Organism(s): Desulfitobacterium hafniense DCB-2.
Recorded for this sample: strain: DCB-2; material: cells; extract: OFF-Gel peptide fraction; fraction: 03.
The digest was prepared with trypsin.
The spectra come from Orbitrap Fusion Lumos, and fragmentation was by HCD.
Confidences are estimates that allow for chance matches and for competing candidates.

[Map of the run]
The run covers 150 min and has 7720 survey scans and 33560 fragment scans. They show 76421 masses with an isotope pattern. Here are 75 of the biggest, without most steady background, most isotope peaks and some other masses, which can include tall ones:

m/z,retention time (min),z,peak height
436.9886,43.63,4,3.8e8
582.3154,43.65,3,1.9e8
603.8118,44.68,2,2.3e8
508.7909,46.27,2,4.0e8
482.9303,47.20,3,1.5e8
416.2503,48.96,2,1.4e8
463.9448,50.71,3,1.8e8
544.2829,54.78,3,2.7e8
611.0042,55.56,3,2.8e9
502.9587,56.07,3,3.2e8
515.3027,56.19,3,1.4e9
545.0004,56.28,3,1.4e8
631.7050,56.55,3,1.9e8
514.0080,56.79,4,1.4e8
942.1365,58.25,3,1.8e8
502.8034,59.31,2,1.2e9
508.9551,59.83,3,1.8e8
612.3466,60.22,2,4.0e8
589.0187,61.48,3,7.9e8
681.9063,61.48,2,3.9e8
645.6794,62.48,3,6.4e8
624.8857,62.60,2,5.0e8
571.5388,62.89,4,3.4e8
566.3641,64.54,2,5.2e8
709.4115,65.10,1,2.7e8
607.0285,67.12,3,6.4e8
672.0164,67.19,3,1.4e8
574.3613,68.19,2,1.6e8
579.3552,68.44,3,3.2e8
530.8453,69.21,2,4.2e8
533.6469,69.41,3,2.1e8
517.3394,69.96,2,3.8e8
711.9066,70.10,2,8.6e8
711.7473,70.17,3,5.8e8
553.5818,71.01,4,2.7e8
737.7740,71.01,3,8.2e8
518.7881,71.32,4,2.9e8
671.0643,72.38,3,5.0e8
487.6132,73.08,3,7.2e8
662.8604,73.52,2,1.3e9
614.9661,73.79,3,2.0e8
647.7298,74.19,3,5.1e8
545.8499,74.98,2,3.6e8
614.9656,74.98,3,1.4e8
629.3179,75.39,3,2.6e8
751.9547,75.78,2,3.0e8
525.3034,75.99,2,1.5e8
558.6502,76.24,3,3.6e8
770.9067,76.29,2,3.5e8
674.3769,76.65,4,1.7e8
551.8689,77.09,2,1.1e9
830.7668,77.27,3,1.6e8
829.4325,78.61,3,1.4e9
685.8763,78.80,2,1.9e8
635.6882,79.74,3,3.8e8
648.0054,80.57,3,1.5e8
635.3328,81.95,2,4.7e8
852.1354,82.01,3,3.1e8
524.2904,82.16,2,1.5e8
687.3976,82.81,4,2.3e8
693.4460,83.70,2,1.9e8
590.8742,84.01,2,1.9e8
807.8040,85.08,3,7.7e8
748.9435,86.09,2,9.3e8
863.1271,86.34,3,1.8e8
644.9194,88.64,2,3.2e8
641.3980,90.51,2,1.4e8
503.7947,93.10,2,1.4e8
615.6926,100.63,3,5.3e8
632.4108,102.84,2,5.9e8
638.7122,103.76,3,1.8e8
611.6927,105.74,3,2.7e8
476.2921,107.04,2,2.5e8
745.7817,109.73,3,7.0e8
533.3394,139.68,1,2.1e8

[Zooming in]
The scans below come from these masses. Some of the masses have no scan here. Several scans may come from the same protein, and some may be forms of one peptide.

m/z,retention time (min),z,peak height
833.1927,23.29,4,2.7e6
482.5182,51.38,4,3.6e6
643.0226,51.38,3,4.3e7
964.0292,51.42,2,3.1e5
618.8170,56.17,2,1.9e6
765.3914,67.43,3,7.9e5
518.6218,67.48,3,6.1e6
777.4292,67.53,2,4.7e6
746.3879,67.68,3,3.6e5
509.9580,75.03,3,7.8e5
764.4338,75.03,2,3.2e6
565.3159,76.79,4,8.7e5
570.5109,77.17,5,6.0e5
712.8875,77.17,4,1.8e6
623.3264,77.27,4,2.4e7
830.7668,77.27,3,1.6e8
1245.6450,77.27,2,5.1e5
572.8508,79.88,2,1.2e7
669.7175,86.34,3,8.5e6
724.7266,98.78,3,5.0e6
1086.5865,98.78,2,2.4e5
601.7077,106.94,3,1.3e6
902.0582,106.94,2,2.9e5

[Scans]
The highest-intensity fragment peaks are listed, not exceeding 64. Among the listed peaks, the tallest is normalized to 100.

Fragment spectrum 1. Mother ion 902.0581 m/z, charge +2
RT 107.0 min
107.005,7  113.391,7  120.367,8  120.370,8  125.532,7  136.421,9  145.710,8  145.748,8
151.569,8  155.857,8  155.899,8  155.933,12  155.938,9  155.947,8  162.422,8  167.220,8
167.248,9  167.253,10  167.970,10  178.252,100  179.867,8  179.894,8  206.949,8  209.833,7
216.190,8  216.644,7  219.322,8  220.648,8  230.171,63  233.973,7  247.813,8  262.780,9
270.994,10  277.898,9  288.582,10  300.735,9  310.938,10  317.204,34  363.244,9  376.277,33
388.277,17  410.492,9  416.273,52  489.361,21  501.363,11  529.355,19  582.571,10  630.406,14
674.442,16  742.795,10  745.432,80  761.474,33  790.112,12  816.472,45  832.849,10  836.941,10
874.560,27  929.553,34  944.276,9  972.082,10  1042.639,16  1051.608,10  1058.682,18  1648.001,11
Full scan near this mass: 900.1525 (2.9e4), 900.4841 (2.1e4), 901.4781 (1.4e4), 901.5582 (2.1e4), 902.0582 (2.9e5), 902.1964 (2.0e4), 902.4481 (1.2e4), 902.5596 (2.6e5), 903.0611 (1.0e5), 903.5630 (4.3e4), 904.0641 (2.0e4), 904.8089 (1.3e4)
Ranking:
* (+229.16)-SVLTDAILSGQIK(+229.16), very strong
From: Carbon monoxide dehydrogenase (Dhaf_2798, B8FXA3)
Peak identities:
745.432  b5
230.171  tag ion
416.273  b2
816.472  b6
929.553  b7
317.204  b1
761.474  y5
376.277  y1
874.560  y6
489.361  y2
529.355  b3
1058.682  y8
388.277  a2
674.442  y4
1042.639  b8
630.406  b4
501.363  a3

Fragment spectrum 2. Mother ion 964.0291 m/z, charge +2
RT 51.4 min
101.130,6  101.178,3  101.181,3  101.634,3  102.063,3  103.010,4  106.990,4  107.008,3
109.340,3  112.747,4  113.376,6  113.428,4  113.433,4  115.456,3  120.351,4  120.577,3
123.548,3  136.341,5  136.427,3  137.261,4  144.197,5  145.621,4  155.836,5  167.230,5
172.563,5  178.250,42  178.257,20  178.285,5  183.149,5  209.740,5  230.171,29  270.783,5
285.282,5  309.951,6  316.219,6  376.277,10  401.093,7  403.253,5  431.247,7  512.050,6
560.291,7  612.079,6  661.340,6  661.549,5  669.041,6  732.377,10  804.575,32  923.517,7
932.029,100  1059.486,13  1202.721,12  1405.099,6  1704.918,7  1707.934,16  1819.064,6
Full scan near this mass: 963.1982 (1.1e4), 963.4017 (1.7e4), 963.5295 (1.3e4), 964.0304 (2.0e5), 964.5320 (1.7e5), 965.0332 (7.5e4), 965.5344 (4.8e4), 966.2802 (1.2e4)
Ranking:
* (+229.16)-NSETAM(+15.99)EDAK(+229.16)K(+229.16), very strong
From: Carbon monoxide dehydrogenase (Dhaf_2798, B8FXA3)
Peak identities:
932.029  parent-CH4SO++
804.575  y3
230.171  tag ion
1059.486  b8-CH4SO
1202.721  y7-CH4SO
732.377  b5
376.277  y1
560.291  b3
431.247  b2
316.219  a1
661.340  b4
403.253  a2

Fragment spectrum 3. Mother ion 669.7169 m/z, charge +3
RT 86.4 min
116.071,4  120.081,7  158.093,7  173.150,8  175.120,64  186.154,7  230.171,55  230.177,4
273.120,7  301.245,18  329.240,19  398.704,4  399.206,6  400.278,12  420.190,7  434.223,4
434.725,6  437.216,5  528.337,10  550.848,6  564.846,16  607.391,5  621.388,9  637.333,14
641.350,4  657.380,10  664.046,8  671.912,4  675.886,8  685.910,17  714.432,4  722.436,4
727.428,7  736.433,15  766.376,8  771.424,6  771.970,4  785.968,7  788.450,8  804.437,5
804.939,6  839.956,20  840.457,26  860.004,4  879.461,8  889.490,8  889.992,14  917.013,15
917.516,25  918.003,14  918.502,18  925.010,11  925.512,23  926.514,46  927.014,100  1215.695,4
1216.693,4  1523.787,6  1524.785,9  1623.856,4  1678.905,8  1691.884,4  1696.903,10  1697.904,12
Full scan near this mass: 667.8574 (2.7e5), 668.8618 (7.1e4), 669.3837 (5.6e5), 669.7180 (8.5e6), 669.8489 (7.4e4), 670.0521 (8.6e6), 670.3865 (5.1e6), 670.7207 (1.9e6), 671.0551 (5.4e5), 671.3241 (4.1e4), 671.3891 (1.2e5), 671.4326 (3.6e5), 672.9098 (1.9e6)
Ranking:
* (+229.16)-VAQENK(+229.16)LETVFDR, very strong
From: Carbon monoxide dehydrogenase (Dhaf_2798, B8FXA3)
Peak identities:
175.120  y1
230.171  tag ion
840.457  y12++ iso1
917.516  b12++ iso1
839.956  y12++
329.240  b1
301.245  a1
685.910  b8++
564.846  b6++
917.013  b12++
736.433  b9++
637.333  y5
400.278  b2
657.380  b4
528.337  b3
621.388  b7++
766.376  y6
879.461  y7
664.046  parent-NH3+++
1678.905  y12
675.886  y9++
785.968  b10++
120.081  imm. F
420.190  y3-NH3
273.120  y2-NH3
158.093  y1-NH3
727.428  b9-H2O++
771.424  b5
804.939  y11++ iso1
437.216  y3
804.437  y11++

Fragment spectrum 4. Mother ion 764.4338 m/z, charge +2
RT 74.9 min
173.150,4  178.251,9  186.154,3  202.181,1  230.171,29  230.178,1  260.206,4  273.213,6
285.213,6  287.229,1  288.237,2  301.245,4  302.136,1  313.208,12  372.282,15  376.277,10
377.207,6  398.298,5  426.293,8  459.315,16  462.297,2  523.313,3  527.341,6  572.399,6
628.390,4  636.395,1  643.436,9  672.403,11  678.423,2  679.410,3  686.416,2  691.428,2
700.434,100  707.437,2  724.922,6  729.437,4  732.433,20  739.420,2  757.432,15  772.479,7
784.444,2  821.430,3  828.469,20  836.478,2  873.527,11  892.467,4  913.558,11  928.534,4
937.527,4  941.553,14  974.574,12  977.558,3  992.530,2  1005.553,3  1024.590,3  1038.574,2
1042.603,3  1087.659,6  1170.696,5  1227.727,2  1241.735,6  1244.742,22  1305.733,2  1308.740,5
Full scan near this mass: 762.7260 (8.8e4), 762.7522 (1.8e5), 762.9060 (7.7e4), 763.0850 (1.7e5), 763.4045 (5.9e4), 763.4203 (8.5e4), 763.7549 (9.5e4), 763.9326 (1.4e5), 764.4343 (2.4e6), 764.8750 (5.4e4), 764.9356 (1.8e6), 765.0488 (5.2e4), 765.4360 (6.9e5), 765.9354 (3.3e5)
Ranking:
* (+229.16)-M(+15.99)ITTEAIM(+15.99)K(+229.16), strong
From: Carbon monoxide dehydrogenase (Dhaf_2798, B8FXA3)
Peak identities:
230.171  tag ion
828.469  b6-CH4SO
732.433  parent-CH4SO++
459.315  y2-CH4SO
757.432  b5-CH4SO
941.553  b7-CH4SO
974.574  y7-CH4SO
873.527  y6-CH4SO
376.277  y1
643.436  y4-CH4SO
426.293  b2-CH4SO
772.479  y5-CH4SO
572.399  y3-CH4SO
527.341  b3-CH4SO
377.207  b1
1087.659  y8-CH4SO
628.390  b4-CH4SO
937.527  y6
892.467  b6
821.430  b5
523.313  y2
1005.553  b7
977.558  a7
836.478  y5
707.437  y4
462.297  a2
1038.574  y7
636.395  y3

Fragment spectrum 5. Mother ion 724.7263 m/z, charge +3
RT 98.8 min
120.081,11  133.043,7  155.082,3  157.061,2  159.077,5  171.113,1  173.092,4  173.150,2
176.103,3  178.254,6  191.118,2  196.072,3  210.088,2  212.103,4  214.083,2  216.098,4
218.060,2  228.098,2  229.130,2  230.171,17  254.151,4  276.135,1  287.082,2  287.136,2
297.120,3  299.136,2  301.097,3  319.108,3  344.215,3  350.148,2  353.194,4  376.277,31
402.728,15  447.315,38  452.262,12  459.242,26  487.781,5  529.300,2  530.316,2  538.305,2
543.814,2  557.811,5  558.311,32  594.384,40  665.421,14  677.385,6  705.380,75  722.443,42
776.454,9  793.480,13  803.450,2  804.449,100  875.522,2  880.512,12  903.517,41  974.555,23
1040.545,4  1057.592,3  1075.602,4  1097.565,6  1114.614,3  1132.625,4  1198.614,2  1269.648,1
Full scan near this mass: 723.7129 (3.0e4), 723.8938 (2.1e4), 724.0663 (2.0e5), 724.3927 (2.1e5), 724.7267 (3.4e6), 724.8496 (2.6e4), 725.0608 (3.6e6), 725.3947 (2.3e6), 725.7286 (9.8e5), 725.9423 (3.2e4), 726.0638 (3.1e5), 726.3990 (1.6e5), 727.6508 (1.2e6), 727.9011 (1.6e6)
Ranking:
* (+229.16)-NDVFVVATGC(+57.02)SAGAFAK(+229.16), very strong
From: Carbon monoxide dehydrogenase (Dhaf_2798, B8FXA3)
Peak identities:
804.449  b5
705.380  b4
722.443  y5
903.517  b6
594.384  y3
447.315  y2
558.311  b3
376.277  y1
459.242  b2
974.555  b7
230.171  tag ion
665.421  y4
793.480  y6
880.512  y7
120.081  imm. F
776.454  y6-NH3
133.043  imm. C(cam)
677.385  a4
1097.565  y9
159.077  int. TG
1075.602  b8
1132.625  b9
1040.545  y8
216.098  int. SAG
173.092  int. AT
1114.614  b9-H2O
1057.592  b8-H2O
319.108  int. TGC(+57.02)
301.097  int. TGC(+57.02)-H2O
155.082  int. AT-H2O
344.215  b1
875.522  a6
218.060  int. GC(+57.02)
1198.614  y10
287.136  int. SAGA
530.316  a3
276.135  int. GAF
1269.648  y11
171.113  int. VA

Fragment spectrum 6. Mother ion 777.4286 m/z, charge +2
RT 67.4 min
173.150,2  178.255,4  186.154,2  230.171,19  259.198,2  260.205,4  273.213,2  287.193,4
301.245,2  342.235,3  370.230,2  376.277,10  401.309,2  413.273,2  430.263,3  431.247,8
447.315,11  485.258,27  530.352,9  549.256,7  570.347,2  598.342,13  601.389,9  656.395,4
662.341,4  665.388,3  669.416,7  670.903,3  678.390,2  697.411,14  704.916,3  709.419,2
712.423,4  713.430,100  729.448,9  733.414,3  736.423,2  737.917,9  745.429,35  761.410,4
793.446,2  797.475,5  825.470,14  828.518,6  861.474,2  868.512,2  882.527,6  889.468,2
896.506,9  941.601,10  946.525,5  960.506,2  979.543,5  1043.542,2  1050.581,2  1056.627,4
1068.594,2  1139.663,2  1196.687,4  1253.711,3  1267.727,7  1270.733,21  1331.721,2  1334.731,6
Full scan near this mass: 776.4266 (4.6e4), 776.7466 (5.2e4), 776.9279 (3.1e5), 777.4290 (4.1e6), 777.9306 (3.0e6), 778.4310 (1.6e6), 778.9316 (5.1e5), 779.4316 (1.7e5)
Ranking:
* (+229.16)-GM(+15.99)DLVQAM(+15.99)AK(+229.16), strong
From: Carbon monoxide dehydrogenase (Dhaf_2798, B8FXA3)
Peak identities:
745.429  parent-CH4SO++
485.258  b3-CH4SO
230.171  tag ion
697.411  b5-CH4SO
825.470  b6-CH4SO
598.342  b4-CH4SO
447.315  y2
941.601  y7-CH4SO
376.277  y1
530.352  y3-CH4SO
729.448  y5-CH4SO
896.506  b7-CH4SO
601.389  y4-CH4SO
549.256  b3
828.518  y6-CH4SO
662.341  b4
287.193  b1
1056.627  y8-CH4SO
761.410  b5
733.414  a5
665.388  y4
889.468  b6
793.446  y5
1043.542  b8-CH4SO
960.506  b7
370.230  b2-CH4SO
861.474  a6
259.198  a1

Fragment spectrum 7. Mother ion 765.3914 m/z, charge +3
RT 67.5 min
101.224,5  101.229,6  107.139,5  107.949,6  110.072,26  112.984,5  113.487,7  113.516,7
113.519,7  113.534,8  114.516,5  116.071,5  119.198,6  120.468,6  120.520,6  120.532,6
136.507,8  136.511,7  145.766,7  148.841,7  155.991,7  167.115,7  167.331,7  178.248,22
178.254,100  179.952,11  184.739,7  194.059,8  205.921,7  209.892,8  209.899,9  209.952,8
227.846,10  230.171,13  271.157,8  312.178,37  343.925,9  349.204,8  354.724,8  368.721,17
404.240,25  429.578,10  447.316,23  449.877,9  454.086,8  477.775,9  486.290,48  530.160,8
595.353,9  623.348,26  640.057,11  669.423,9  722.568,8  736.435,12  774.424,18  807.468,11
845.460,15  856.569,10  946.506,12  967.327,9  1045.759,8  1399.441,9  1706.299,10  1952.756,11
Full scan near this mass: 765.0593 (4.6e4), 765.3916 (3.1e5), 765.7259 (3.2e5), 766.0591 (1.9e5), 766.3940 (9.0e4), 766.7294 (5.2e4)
Ranking:
* (+229.16)-GAQHLAFNSETAM(+15.99)EDAK(+229.16), moderate
From: Carbon monoxide dehydrogenase (Dhaf_2798, B8FXA3), if the peptide is right
Peak identities:
486.290  b3
312.178  b4++
623.348  b4
110.072  imm. H
404.240  b6++
447.316  y2
774.424  y5-CH4SO
368.721  b5++
845.460  y6-CH4SO
230.171  tag ion
946.506  y7-CH4SO
736.435  b5
807.468  b6
477.775  b7++
595.353  a4

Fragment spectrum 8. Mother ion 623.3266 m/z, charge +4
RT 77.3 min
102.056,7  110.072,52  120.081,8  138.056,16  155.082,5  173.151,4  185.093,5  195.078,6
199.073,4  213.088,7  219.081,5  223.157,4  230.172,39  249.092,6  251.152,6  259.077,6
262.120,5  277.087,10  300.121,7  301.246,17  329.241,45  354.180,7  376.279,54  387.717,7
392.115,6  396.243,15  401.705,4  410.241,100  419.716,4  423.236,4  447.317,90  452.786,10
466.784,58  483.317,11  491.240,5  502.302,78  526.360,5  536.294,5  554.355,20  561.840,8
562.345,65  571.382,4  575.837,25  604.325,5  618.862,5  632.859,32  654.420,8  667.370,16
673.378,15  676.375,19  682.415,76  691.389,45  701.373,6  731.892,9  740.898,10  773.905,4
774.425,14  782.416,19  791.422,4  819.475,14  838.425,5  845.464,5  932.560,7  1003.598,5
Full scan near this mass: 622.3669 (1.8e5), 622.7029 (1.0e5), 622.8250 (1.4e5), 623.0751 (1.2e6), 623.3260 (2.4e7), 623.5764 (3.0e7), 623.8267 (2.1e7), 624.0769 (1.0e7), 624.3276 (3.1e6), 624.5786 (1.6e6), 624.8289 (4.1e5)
Ranking:
* (+229.16)-VPGAQHLAFNSETAM(+15.99)EDAK(+229.16), very strong
From: Carbon monoxide dehydrogenase (Dhaf_2798, B8FXA3)
Peak identities:
410.241  b6++
447.317  y2
502.302  b8++
682.415  b5
562.345  y3
466.784  b7++
376.279  y1
110.072  imm. H
691.389  y4
329.241  b1
230.172  tag ion
632.859  b10++
575.837  b9++
554.355  b4
782.416  b13-H2O++
676.375  b11++
301.246  a1
667.370  b11-H2O++
673.378  y4-H2O
819.475  b6
774.425  y5-CH4SO
483.317  b3
740.898  b12++
277.087  int. M(+15.99)E
731.892  b12-H2O++
120.081  imm. F
654.420  a5
354.180  int. PGAQ
932.560  b7
102.056  imm. E
387.717  y5-CH4SO++
249.092  int. M(+15.99)E-CO
392.115  int. M(+15.99)ED
251.152  int. HL
259.077  int. M(+15.99)E-H2O
845.464  y6-CH4SO
838.425  y5
491.240  int. PGAQH
155.082  int. PG
1003.598  b8
526.360  a4
219.081  int. AM(+15.99)
604.325  int. PGAQHL
262.120  int. FN
419.716  y5++
791.422  b13++
223.157  int. HL-CO

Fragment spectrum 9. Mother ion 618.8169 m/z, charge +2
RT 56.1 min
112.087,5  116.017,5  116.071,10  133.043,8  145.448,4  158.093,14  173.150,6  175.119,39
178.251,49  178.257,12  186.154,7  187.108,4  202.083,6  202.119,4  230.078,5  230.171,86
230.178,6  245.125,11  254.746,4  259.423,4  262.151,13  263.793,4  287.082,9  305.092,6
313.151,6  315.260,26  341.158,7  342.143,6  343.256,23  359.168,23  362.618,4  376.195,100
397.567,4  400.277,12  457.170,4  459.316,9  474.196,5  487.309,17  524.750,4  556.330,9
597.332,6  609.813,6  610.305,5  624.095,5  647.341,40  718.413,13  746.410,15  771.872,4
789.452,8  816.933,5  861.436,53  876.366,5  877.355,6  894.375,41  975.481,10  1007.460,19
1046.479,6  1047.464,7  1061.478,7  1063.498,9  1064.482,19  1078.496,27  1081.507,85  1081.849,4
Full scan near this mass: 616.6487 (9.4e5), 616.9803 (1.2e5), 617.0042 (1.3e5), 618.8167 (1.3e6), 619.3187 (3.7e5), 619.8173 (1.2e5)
Ranking:
* (+229.16)-LGSC(+57.02)VDNSR, very strong
From: Carbon monoxide dehydrogenase (Dhaf_2798, B8FXA3)
Peak identities:
376.195  y3
230.171  tag ion
861.436  b6
894.375  y8
647.341  b4
175.119  y1
315.260  a1
359.168  y3-NH3
343.256  b1
487.309  b3
746.410  b5
158.093  y1-NH3
262.151  y2
718.413  a5
400.277  b2
245.125  y2-NH3
975.481  b7
459.316  a3
287.082  int. GSC(+57.02)-H2O
133.043  imm. C(cam)
305.092  int. GSC(+57.02)
609.813  parent-H2O++
877.355  y8-NH3
202.083  int. NS
876.366  y8-H2O
474.196  y4-NH3
230.078  int. DN
112.087  imm. R-NH3
610.305  parent-NH3++

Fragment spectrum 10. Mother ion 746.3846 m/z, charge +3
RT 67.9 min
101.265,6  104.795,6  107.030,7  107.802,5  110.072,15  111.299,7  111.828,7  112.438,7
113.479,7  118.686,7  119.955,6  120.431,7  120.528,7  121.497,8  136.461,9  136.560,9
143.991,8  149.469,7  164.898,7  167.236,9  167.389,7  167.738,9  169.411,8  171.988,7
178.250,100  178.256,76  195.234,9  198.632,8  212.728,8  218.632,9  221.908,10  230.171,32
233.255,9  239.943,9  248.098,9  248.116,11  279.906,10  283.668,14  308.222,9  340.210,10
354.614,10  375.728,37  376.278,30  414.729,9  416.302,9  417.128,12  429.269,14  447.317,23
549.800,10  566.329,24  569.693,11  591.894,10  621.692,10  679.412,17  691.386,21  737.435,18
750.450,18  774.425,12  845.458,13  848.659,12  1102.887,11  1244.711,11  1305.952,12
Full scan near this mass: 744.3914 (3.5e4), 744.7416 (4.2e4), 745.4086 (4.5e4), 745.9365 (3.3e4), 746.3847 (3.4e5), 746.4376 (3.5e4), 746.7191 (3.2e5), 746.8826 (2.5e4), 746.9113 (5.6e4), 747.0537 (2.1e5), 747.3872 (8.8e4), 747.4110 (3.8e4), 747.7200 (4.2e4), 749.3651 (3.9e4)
Against scan 8, the neutral mass is about 253.15 Da lighter. The peaks in common include scan 8's y1, y2 and y4. Shifted by that mass, divided by the ion's charge: scan 8's b5 to 429.269 (b2 here), b6 to 566.329 (b3 here), b6++ to 283.668 (b3++ here), b7 to 679.412 (b4 here), b7++ to 340.210 (b4++ here).
Ranking:
* (+229.16)-AQHLAFNSETAM(+15.99)EDAK(+229.16), very strong
From: Carbon monoxide dehydrogenase (Dhaf_2798, B8FXA3)
Peak identities:
375.728  b5++
230.171  tag ion
376.278  y1
566.329  b3
447.317  y2
691.386  y4
750.450  b5
679.412  b4
110.072  imm. H
429.269  b2
283.668  b3++
845.458  y6-CH4SO
774.425  y5-CH4SO
340.210  b4++
549.800  b8++

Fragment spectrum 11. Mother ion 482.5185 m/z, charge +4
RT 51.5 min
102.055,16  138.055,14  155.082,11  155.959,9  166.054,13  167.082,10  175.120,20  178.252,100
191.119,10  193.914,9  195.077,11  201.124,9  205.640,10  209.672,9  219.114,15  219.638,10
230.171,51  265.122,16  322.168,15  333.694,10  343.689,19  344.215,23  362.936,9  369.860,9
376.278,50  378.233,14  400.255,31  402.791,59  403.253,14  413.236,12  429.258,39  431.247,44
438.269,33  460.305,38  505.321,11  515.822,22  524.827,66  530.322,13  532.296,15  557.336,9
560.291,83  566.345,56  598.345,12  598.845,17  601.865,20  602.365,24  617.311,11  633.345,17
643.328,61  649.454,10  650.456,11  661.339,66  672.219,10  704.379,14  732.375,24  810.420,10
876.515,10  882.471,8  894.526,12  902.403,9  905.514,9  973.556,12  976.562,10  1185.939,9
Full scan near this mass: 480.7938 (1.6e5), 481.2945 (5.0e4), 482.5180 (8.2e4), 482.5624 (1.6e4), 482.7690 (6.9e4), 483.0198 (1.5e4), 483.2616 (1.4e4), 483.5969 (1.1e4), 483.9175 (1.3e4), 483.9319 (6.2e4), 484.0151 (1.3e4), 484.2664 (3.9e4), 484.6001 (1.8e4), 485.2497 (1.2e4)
Same neutral mass as scan 2, in a different charge state and at about the same time. Shared peaks include scan 2's b2, b3, b4, b5 and y1.
Ranking:
* (+229.16)-NSETAM(+15.99)EDAK(+229.16)K(+229.16), very strong
From: Carbon monoxide dehydrogenase (Dhaf_2798, B8FXA3)
Peak identities:
560.291  b3
524.827  y5++
661.339  b4
643.328  b4-H2O
402.791  y3++
566.345  y6-CH4SO++
230.171  tag ion
376.278  y1
431.247  b2
460.305  y4++
732.375  b5
344.215  b1
515.822  y5-H2O++
633.345  a4
598.845  y6++ iso1
102.055  imm. E
532.296  a3
704.379  a5
403.253  a2
413.236  b2-H2O
598.345  y6++

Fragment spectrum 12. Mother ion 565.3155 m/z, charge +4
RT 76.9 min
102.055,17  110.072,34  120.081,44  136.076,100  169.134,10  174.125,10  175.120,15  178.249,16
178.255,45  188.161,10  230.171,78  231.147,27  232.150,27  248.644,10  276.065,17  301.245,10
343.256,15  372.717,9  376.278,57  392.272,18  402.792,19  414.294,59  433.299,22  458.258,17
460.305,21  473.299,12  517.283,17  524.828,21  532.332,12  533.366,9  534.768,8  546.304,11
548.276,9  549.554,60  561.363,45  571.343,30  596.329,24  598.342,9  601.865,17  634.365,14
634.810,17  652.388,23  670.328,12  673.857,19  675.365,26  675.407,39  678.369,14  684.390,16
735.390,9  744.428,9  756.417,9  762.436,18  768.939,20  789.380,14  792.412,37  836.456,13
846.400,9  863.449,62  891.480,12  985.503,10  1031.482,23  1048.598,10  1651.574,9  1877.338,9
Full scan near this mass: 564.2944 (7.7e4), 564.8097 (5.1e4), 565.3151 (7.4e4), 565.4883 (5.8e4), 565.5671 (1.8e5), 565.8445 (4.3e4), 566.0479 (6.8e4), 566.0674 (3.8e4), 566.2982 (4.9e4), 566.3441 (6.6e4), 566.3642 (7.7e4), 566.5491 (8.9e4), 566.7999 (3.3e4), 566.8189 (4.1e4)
Relative to scan 11, the neutral mass is about 331.19 Da heavier. Recurring here: scan 11's y1, y3++, y4++, y5++ and y6++. Moved by the same mass: scan 11's b1 to 675.407 (b4 here), b2 to 762.436 (b5 here), b3 to 891.480 (b6 here).
Ranking:
* (+229.16)-LAFNSETAM(+15.99)EDAK(+229.16)K(+229.16), very strong
From: Carbon monoxide dehydrogenase (Dhaf_2798, B8FXA3)
Peak identities:
230.171  tag ion
414.294  b2
376.278  y1
561.363  b3
120.081  imm. F
675.407  b4
652.388  y8-CH4SO++
524.828  y5++
460.305  y4++
402.792  y3++
762.436  b5
102.055  imm. E
684.390  y8++
343.256  b1
891.480  b6
598.342  y6++
744.428  b5-H2O
533.366  a3

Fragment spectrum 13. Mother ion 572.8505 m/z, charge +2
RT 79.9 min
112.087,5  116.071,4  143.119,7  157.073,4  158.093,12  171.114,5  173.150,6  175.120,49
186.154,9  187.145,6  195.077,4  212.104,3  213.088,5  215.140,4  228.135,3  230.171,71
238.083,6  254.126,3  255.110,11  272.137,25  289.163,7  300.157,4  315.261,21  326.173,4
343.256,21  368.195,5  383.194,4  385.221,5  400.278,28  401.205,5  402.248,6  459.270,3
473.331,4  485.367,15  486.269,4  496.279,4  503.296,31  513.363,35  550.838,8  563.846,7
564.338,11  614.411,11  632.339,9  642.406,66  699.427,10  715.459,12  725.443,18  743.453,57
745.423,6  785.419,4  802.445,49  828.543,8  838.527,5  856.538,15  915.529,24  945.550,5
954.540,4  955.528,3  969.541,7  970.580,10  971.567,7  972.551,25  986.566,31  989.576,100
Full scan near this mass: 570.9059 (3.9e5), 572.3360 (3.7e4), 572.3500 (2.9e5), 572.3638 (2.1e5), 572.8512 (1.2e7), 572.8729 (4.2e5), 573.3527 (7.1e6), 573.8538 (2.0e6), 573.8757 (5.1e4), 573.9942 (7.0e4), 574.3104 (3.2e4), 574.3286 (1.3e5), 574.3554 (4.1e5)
Ranking:
* (+229.16)-LGIETLNR, very strong
From: Carbon monoxide dehydrogenase (Dhaf_2798, B8FXA3)
Peak identities:
230.171  tag ion
642.406  b4
743.453  b5
802.445  y7
175.120  y1
513.363  b3
503.296  y4
400.278  b2
272.137  y2-NH3
343.256  b1
315.261  a1
725.443  b5-H2O
485.367  a3
856.538  b6
715.459  a5
158.093  y1-NH3
614.411  a4
564.338  parent-NH3++
970.580  b7
632.339  y5
828.543  a6
143.119  int. GI-CO
563.846  parent-H2O++
289.163  y2
745.423  y6
402.248  y3
187.145  int. TL-CO
112.087  imm. R-NH3
401.205  int. GIET
385.221  y3-NH3
171.114  int. GI
838.527  b6-H2O
785.419  y7-NH3
300.157  int. GIE
486.269  y4-NH3
215.140  int. TL
228.135  int. LN

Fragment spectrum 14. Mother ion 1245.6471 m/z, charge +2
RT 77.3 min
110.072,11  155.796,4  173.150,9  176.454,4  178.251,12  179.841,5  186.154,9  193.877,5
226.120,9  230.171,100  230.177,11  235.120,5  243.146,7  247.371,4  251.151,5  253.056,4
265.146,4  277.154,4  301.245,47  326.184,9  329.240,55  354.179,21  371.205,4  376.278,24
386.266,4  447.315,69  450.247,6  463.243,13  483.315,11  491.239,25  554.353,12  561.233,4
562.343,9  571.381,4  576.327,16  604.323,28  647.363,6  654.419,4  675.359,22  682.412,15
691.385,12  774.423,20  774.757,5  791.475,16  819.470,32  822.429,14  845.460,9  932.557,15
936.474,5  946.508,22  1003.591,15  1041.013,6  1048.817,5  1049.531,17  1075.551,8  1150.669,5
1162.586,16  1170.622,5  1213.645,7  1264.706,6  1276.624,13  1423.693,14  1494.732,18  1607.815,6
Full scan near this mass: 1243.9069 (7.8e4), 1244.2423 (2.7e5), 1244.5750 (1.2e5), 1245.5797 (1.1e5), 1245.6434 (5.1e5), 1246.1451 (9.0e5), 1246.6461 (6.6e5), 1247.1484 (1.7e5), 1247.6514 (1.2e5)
The same neutral mass as scan 8, at another charge and at about the same time. Shared peaks include that scan's b5, b6, b7, b8, y1, y2, y3 and y4.
Ranking:
* (+229.16)-VPGAQHLAFNSETAM(+15.99)EDAK(+229.16), very strong
From: Carbon monoxide dehydrogenase (Dhaf_2798, B8FXA3)
Peak identities:
230.171  tag ion
447.315  y2
329.240  b1
301.245  a1
819.470  b6
604.323  int. PGAQHL
491.239  int. PGAQH
376.278  y1
946.508  y7-CH4SO
354.179  int. PGAQ
774.423  y5-CH4SO
1494.732  y12-CH4SO
791.475  a6
1162.586  y9-CH4SO
932.557  b7
1003.591  b8
682.412  b5
1423.693  y11-CH4SO
1276.624  y10-CH4SO
554.353  b4
691.385  y4
110.072  imm. H
483.315  b3
226.120  int. PGA
845.460  y6-CH4SO
562.343  y3
1075.551  y8-CH4SO
1213.645  parent-CH4SO++
450.247  int. AQHL
1264.706  b10
1607.815  y13-CH4SO
1150.669  b9
654.419  a5

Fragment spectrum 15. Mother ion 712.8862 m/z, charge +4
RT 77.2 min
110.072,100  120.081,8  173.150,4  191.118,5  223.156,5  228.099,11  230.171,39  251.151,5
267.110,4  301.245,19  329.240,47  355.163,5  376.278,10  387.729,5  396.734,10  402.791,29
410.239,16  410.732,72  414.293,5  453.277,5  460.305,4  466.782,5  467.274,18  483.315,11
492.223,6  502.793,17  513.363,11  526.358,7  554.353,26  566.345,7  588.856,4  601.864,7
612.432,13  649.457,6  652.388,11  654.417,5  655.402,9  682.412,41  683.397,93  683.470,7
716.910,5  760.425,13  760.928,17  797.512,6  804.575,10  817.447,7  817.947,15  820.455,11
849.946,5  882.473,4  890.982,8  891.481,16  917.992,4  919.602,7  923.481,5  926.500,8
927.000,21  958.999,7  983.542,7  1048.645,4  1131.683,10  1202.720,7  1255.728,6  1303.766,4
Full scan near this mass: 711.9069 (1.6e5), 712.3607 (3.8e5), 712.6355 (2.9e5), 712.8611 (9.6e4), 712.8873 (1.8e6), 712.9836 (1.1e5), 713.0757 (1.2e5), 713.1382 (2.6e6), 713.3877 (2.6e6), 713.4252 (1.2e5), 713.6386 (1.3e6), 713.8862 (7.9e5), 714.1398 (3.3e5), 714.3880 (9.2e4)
Compared with scan 14, the neutral mass is about 358.24 Da heavier. Recurring here: that scan's b1, b3, b4 and y1.
Ranking:
* (+229.16)-VPGAQ(+0.98)HLAFNSETAM(+15.99)EDAK(+229.16)K(+229.16), strong
From: Carbon monoxide dehydrogenase (Dhaf_2798, B8FXA3)
Peak identities:
110.072  imm. H
683.397  b5
410.732  b6++
329.240  b1
230.171  tag ion
402.791  y3++
554.353  b4
301.245  a1
467.274  b7++
502.793  b8++
483.315  b3
820.455  b6
376.278  y1
804.575  y3
1131.683  y6-CH4SO
655.402  a5
120.081  imm. F
526.358  a4
1202.720  y7-CH4SO
919.602  y4
492.223  int. PGAQ(+0.98)H
251.151  int. HL
355.163  int. PGAQ(+0.98)
223.156  int. HL-CO
460.305  y4++
1303.766  y8-CH4SO
1048.645  y5
267.110  int. Q(+0.98)H

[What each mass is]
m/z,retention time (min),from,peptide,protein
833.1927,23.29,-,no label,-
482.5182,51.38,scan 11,(+229.16)-NSETAM(+15.99)EDAK(+229.16)K(+229.16),Carbon monoxide dehydrogenase (B8FXA3)
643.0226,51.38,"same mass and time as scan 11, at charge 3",(+229.16)-NSETAM(+15.99)EDAK(+229.16)K(+229.16),Carbon monoxide dehydrogenase (B8FXA3)
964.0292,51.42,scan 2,(+229.16)-NSETAM(+15.99)EDAK(+229.16)K(+229.16),Carbon monoxide dehydrogenase (B8FXA3)
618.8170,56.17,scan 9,(+229.16)-LGSC(+57.02)VDNSR,Carbon monoxide dehydrogenase (B8FXA3)
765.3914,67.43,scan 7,(+229.16)-GAQHLAFNSETAM(+15.99)EDAK(+229.16) (uncertain),"Carbon monoxide dehydrogenase (B8FXA3), if the peptide is right"
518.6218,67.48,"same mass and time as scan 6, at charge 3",(+229.16)-GM(+15.99)DLVQAM(+15.99)AK(+229.16),Carbon monoxide dehydrogenase (B8FXA3)
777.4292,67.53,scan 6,(+229.16)-GM(+15.99)DLVQAM(+15.99)AK(+229.16),Carbon monoxide dehydrogenase (B8FXA3)
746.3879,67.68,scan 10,(+229.16)-AQHLAFNSETAM(+15.99)EDAK(+229.16),Carbon monoxide dehydrogenase (B8FXA3)
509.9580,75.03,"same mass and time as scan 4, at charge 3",(+229.16)-M(+15.99)ITTEAIM(+15.99)K(+229.16),Carbon monoxide dehydrogenase (B8FXA3)
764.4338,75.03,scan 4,(+229.16)-M(+15.99)ITTEAIM(+15.99)K(+229.16),Carbon monoxide dehydrogenase (B8FXA3)
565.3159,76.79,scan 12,(+229.16)-LAFNSETAM(+15.99)EDAK(+229.16)K(+229.16),Carbon monoxide dehydrogenase (B8FXA3)
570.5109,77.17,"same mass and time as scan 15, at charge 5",(+229.16)-VPGAQ(+0.98)HLAFNSETAM(+15.99)EDAK(+229.16)K(+229.16),Carbon monoxide dehydrogenase (B8FXA3)
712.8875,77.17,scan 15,(+229.16)-VPGAQ(+0.98)HLAFNSETAM(+15.99)EDAK(+229.16)K(+229.16),Carbon monoxide dehydrogenase (B8FXA3)
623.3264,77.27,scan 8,(+229.16)-VPGAQHLAFNSETAM(+15.99)EDAK(+229.16),Carbon monoxide dehydrogenase (B8FXA3)
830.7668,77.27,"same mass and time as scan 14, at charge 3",(+229.16)-VPGAQHLAFNSETAM(+15.99)EDAK(+229.16),Carbon monoxide dehydrogenase (B8FXA3)
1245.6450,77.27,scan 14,(+229.16)-VPGAQHLAFNSETAM(+15.99)EDAK(+229.16),Carbon monoxide dehydrogenase (B8FXA3)
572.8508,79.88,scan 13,(+229.16)-LGIETLNR,Carbon monoxide dehydrogenase (B8FXA3)
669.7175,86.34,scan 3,(+229.16)-VAQENK(+229.16)LETVFDR,Carbon monoxide dehydrogenase (B8FXA3)
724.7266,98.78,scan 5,(+229.16)-NDVFVVATGC(+57.02)SAGAFAK(+229.16),Carbon monoxide dehydrogenase (B8FXA3)
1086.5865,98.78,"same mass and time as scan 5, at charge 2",(+229.16)-NDVFVVATGC(+57.02)SAGAFAK(+229.16),Carbon monoxide dehydrogenase (B8FXA3)
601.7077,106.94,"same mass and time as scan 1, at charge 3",(+229.16)-SVLTDAILSGQIK(+229.16),Carbon monoxide dehydrogenase (B8FXA3)
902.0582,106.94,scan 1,(+229.16)-SVLTDAILSGQIK(+229.16),Carbon monoxide dehydrogenase (B8FXA3)

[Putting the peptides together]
- Scans 1, 2, 3, 4, 5, 6, 8, 9, 10, 11, 12, 13, 14 and 15: 12 peptides of Carbon monoxide dehydrogenase (Dhaf_2798, B8FXA3). These scans cover residues 39-51, 150-157, 370-398, 447-459, 488-504 and 545-563 of its 672 residues. Scan 7 may belong here too.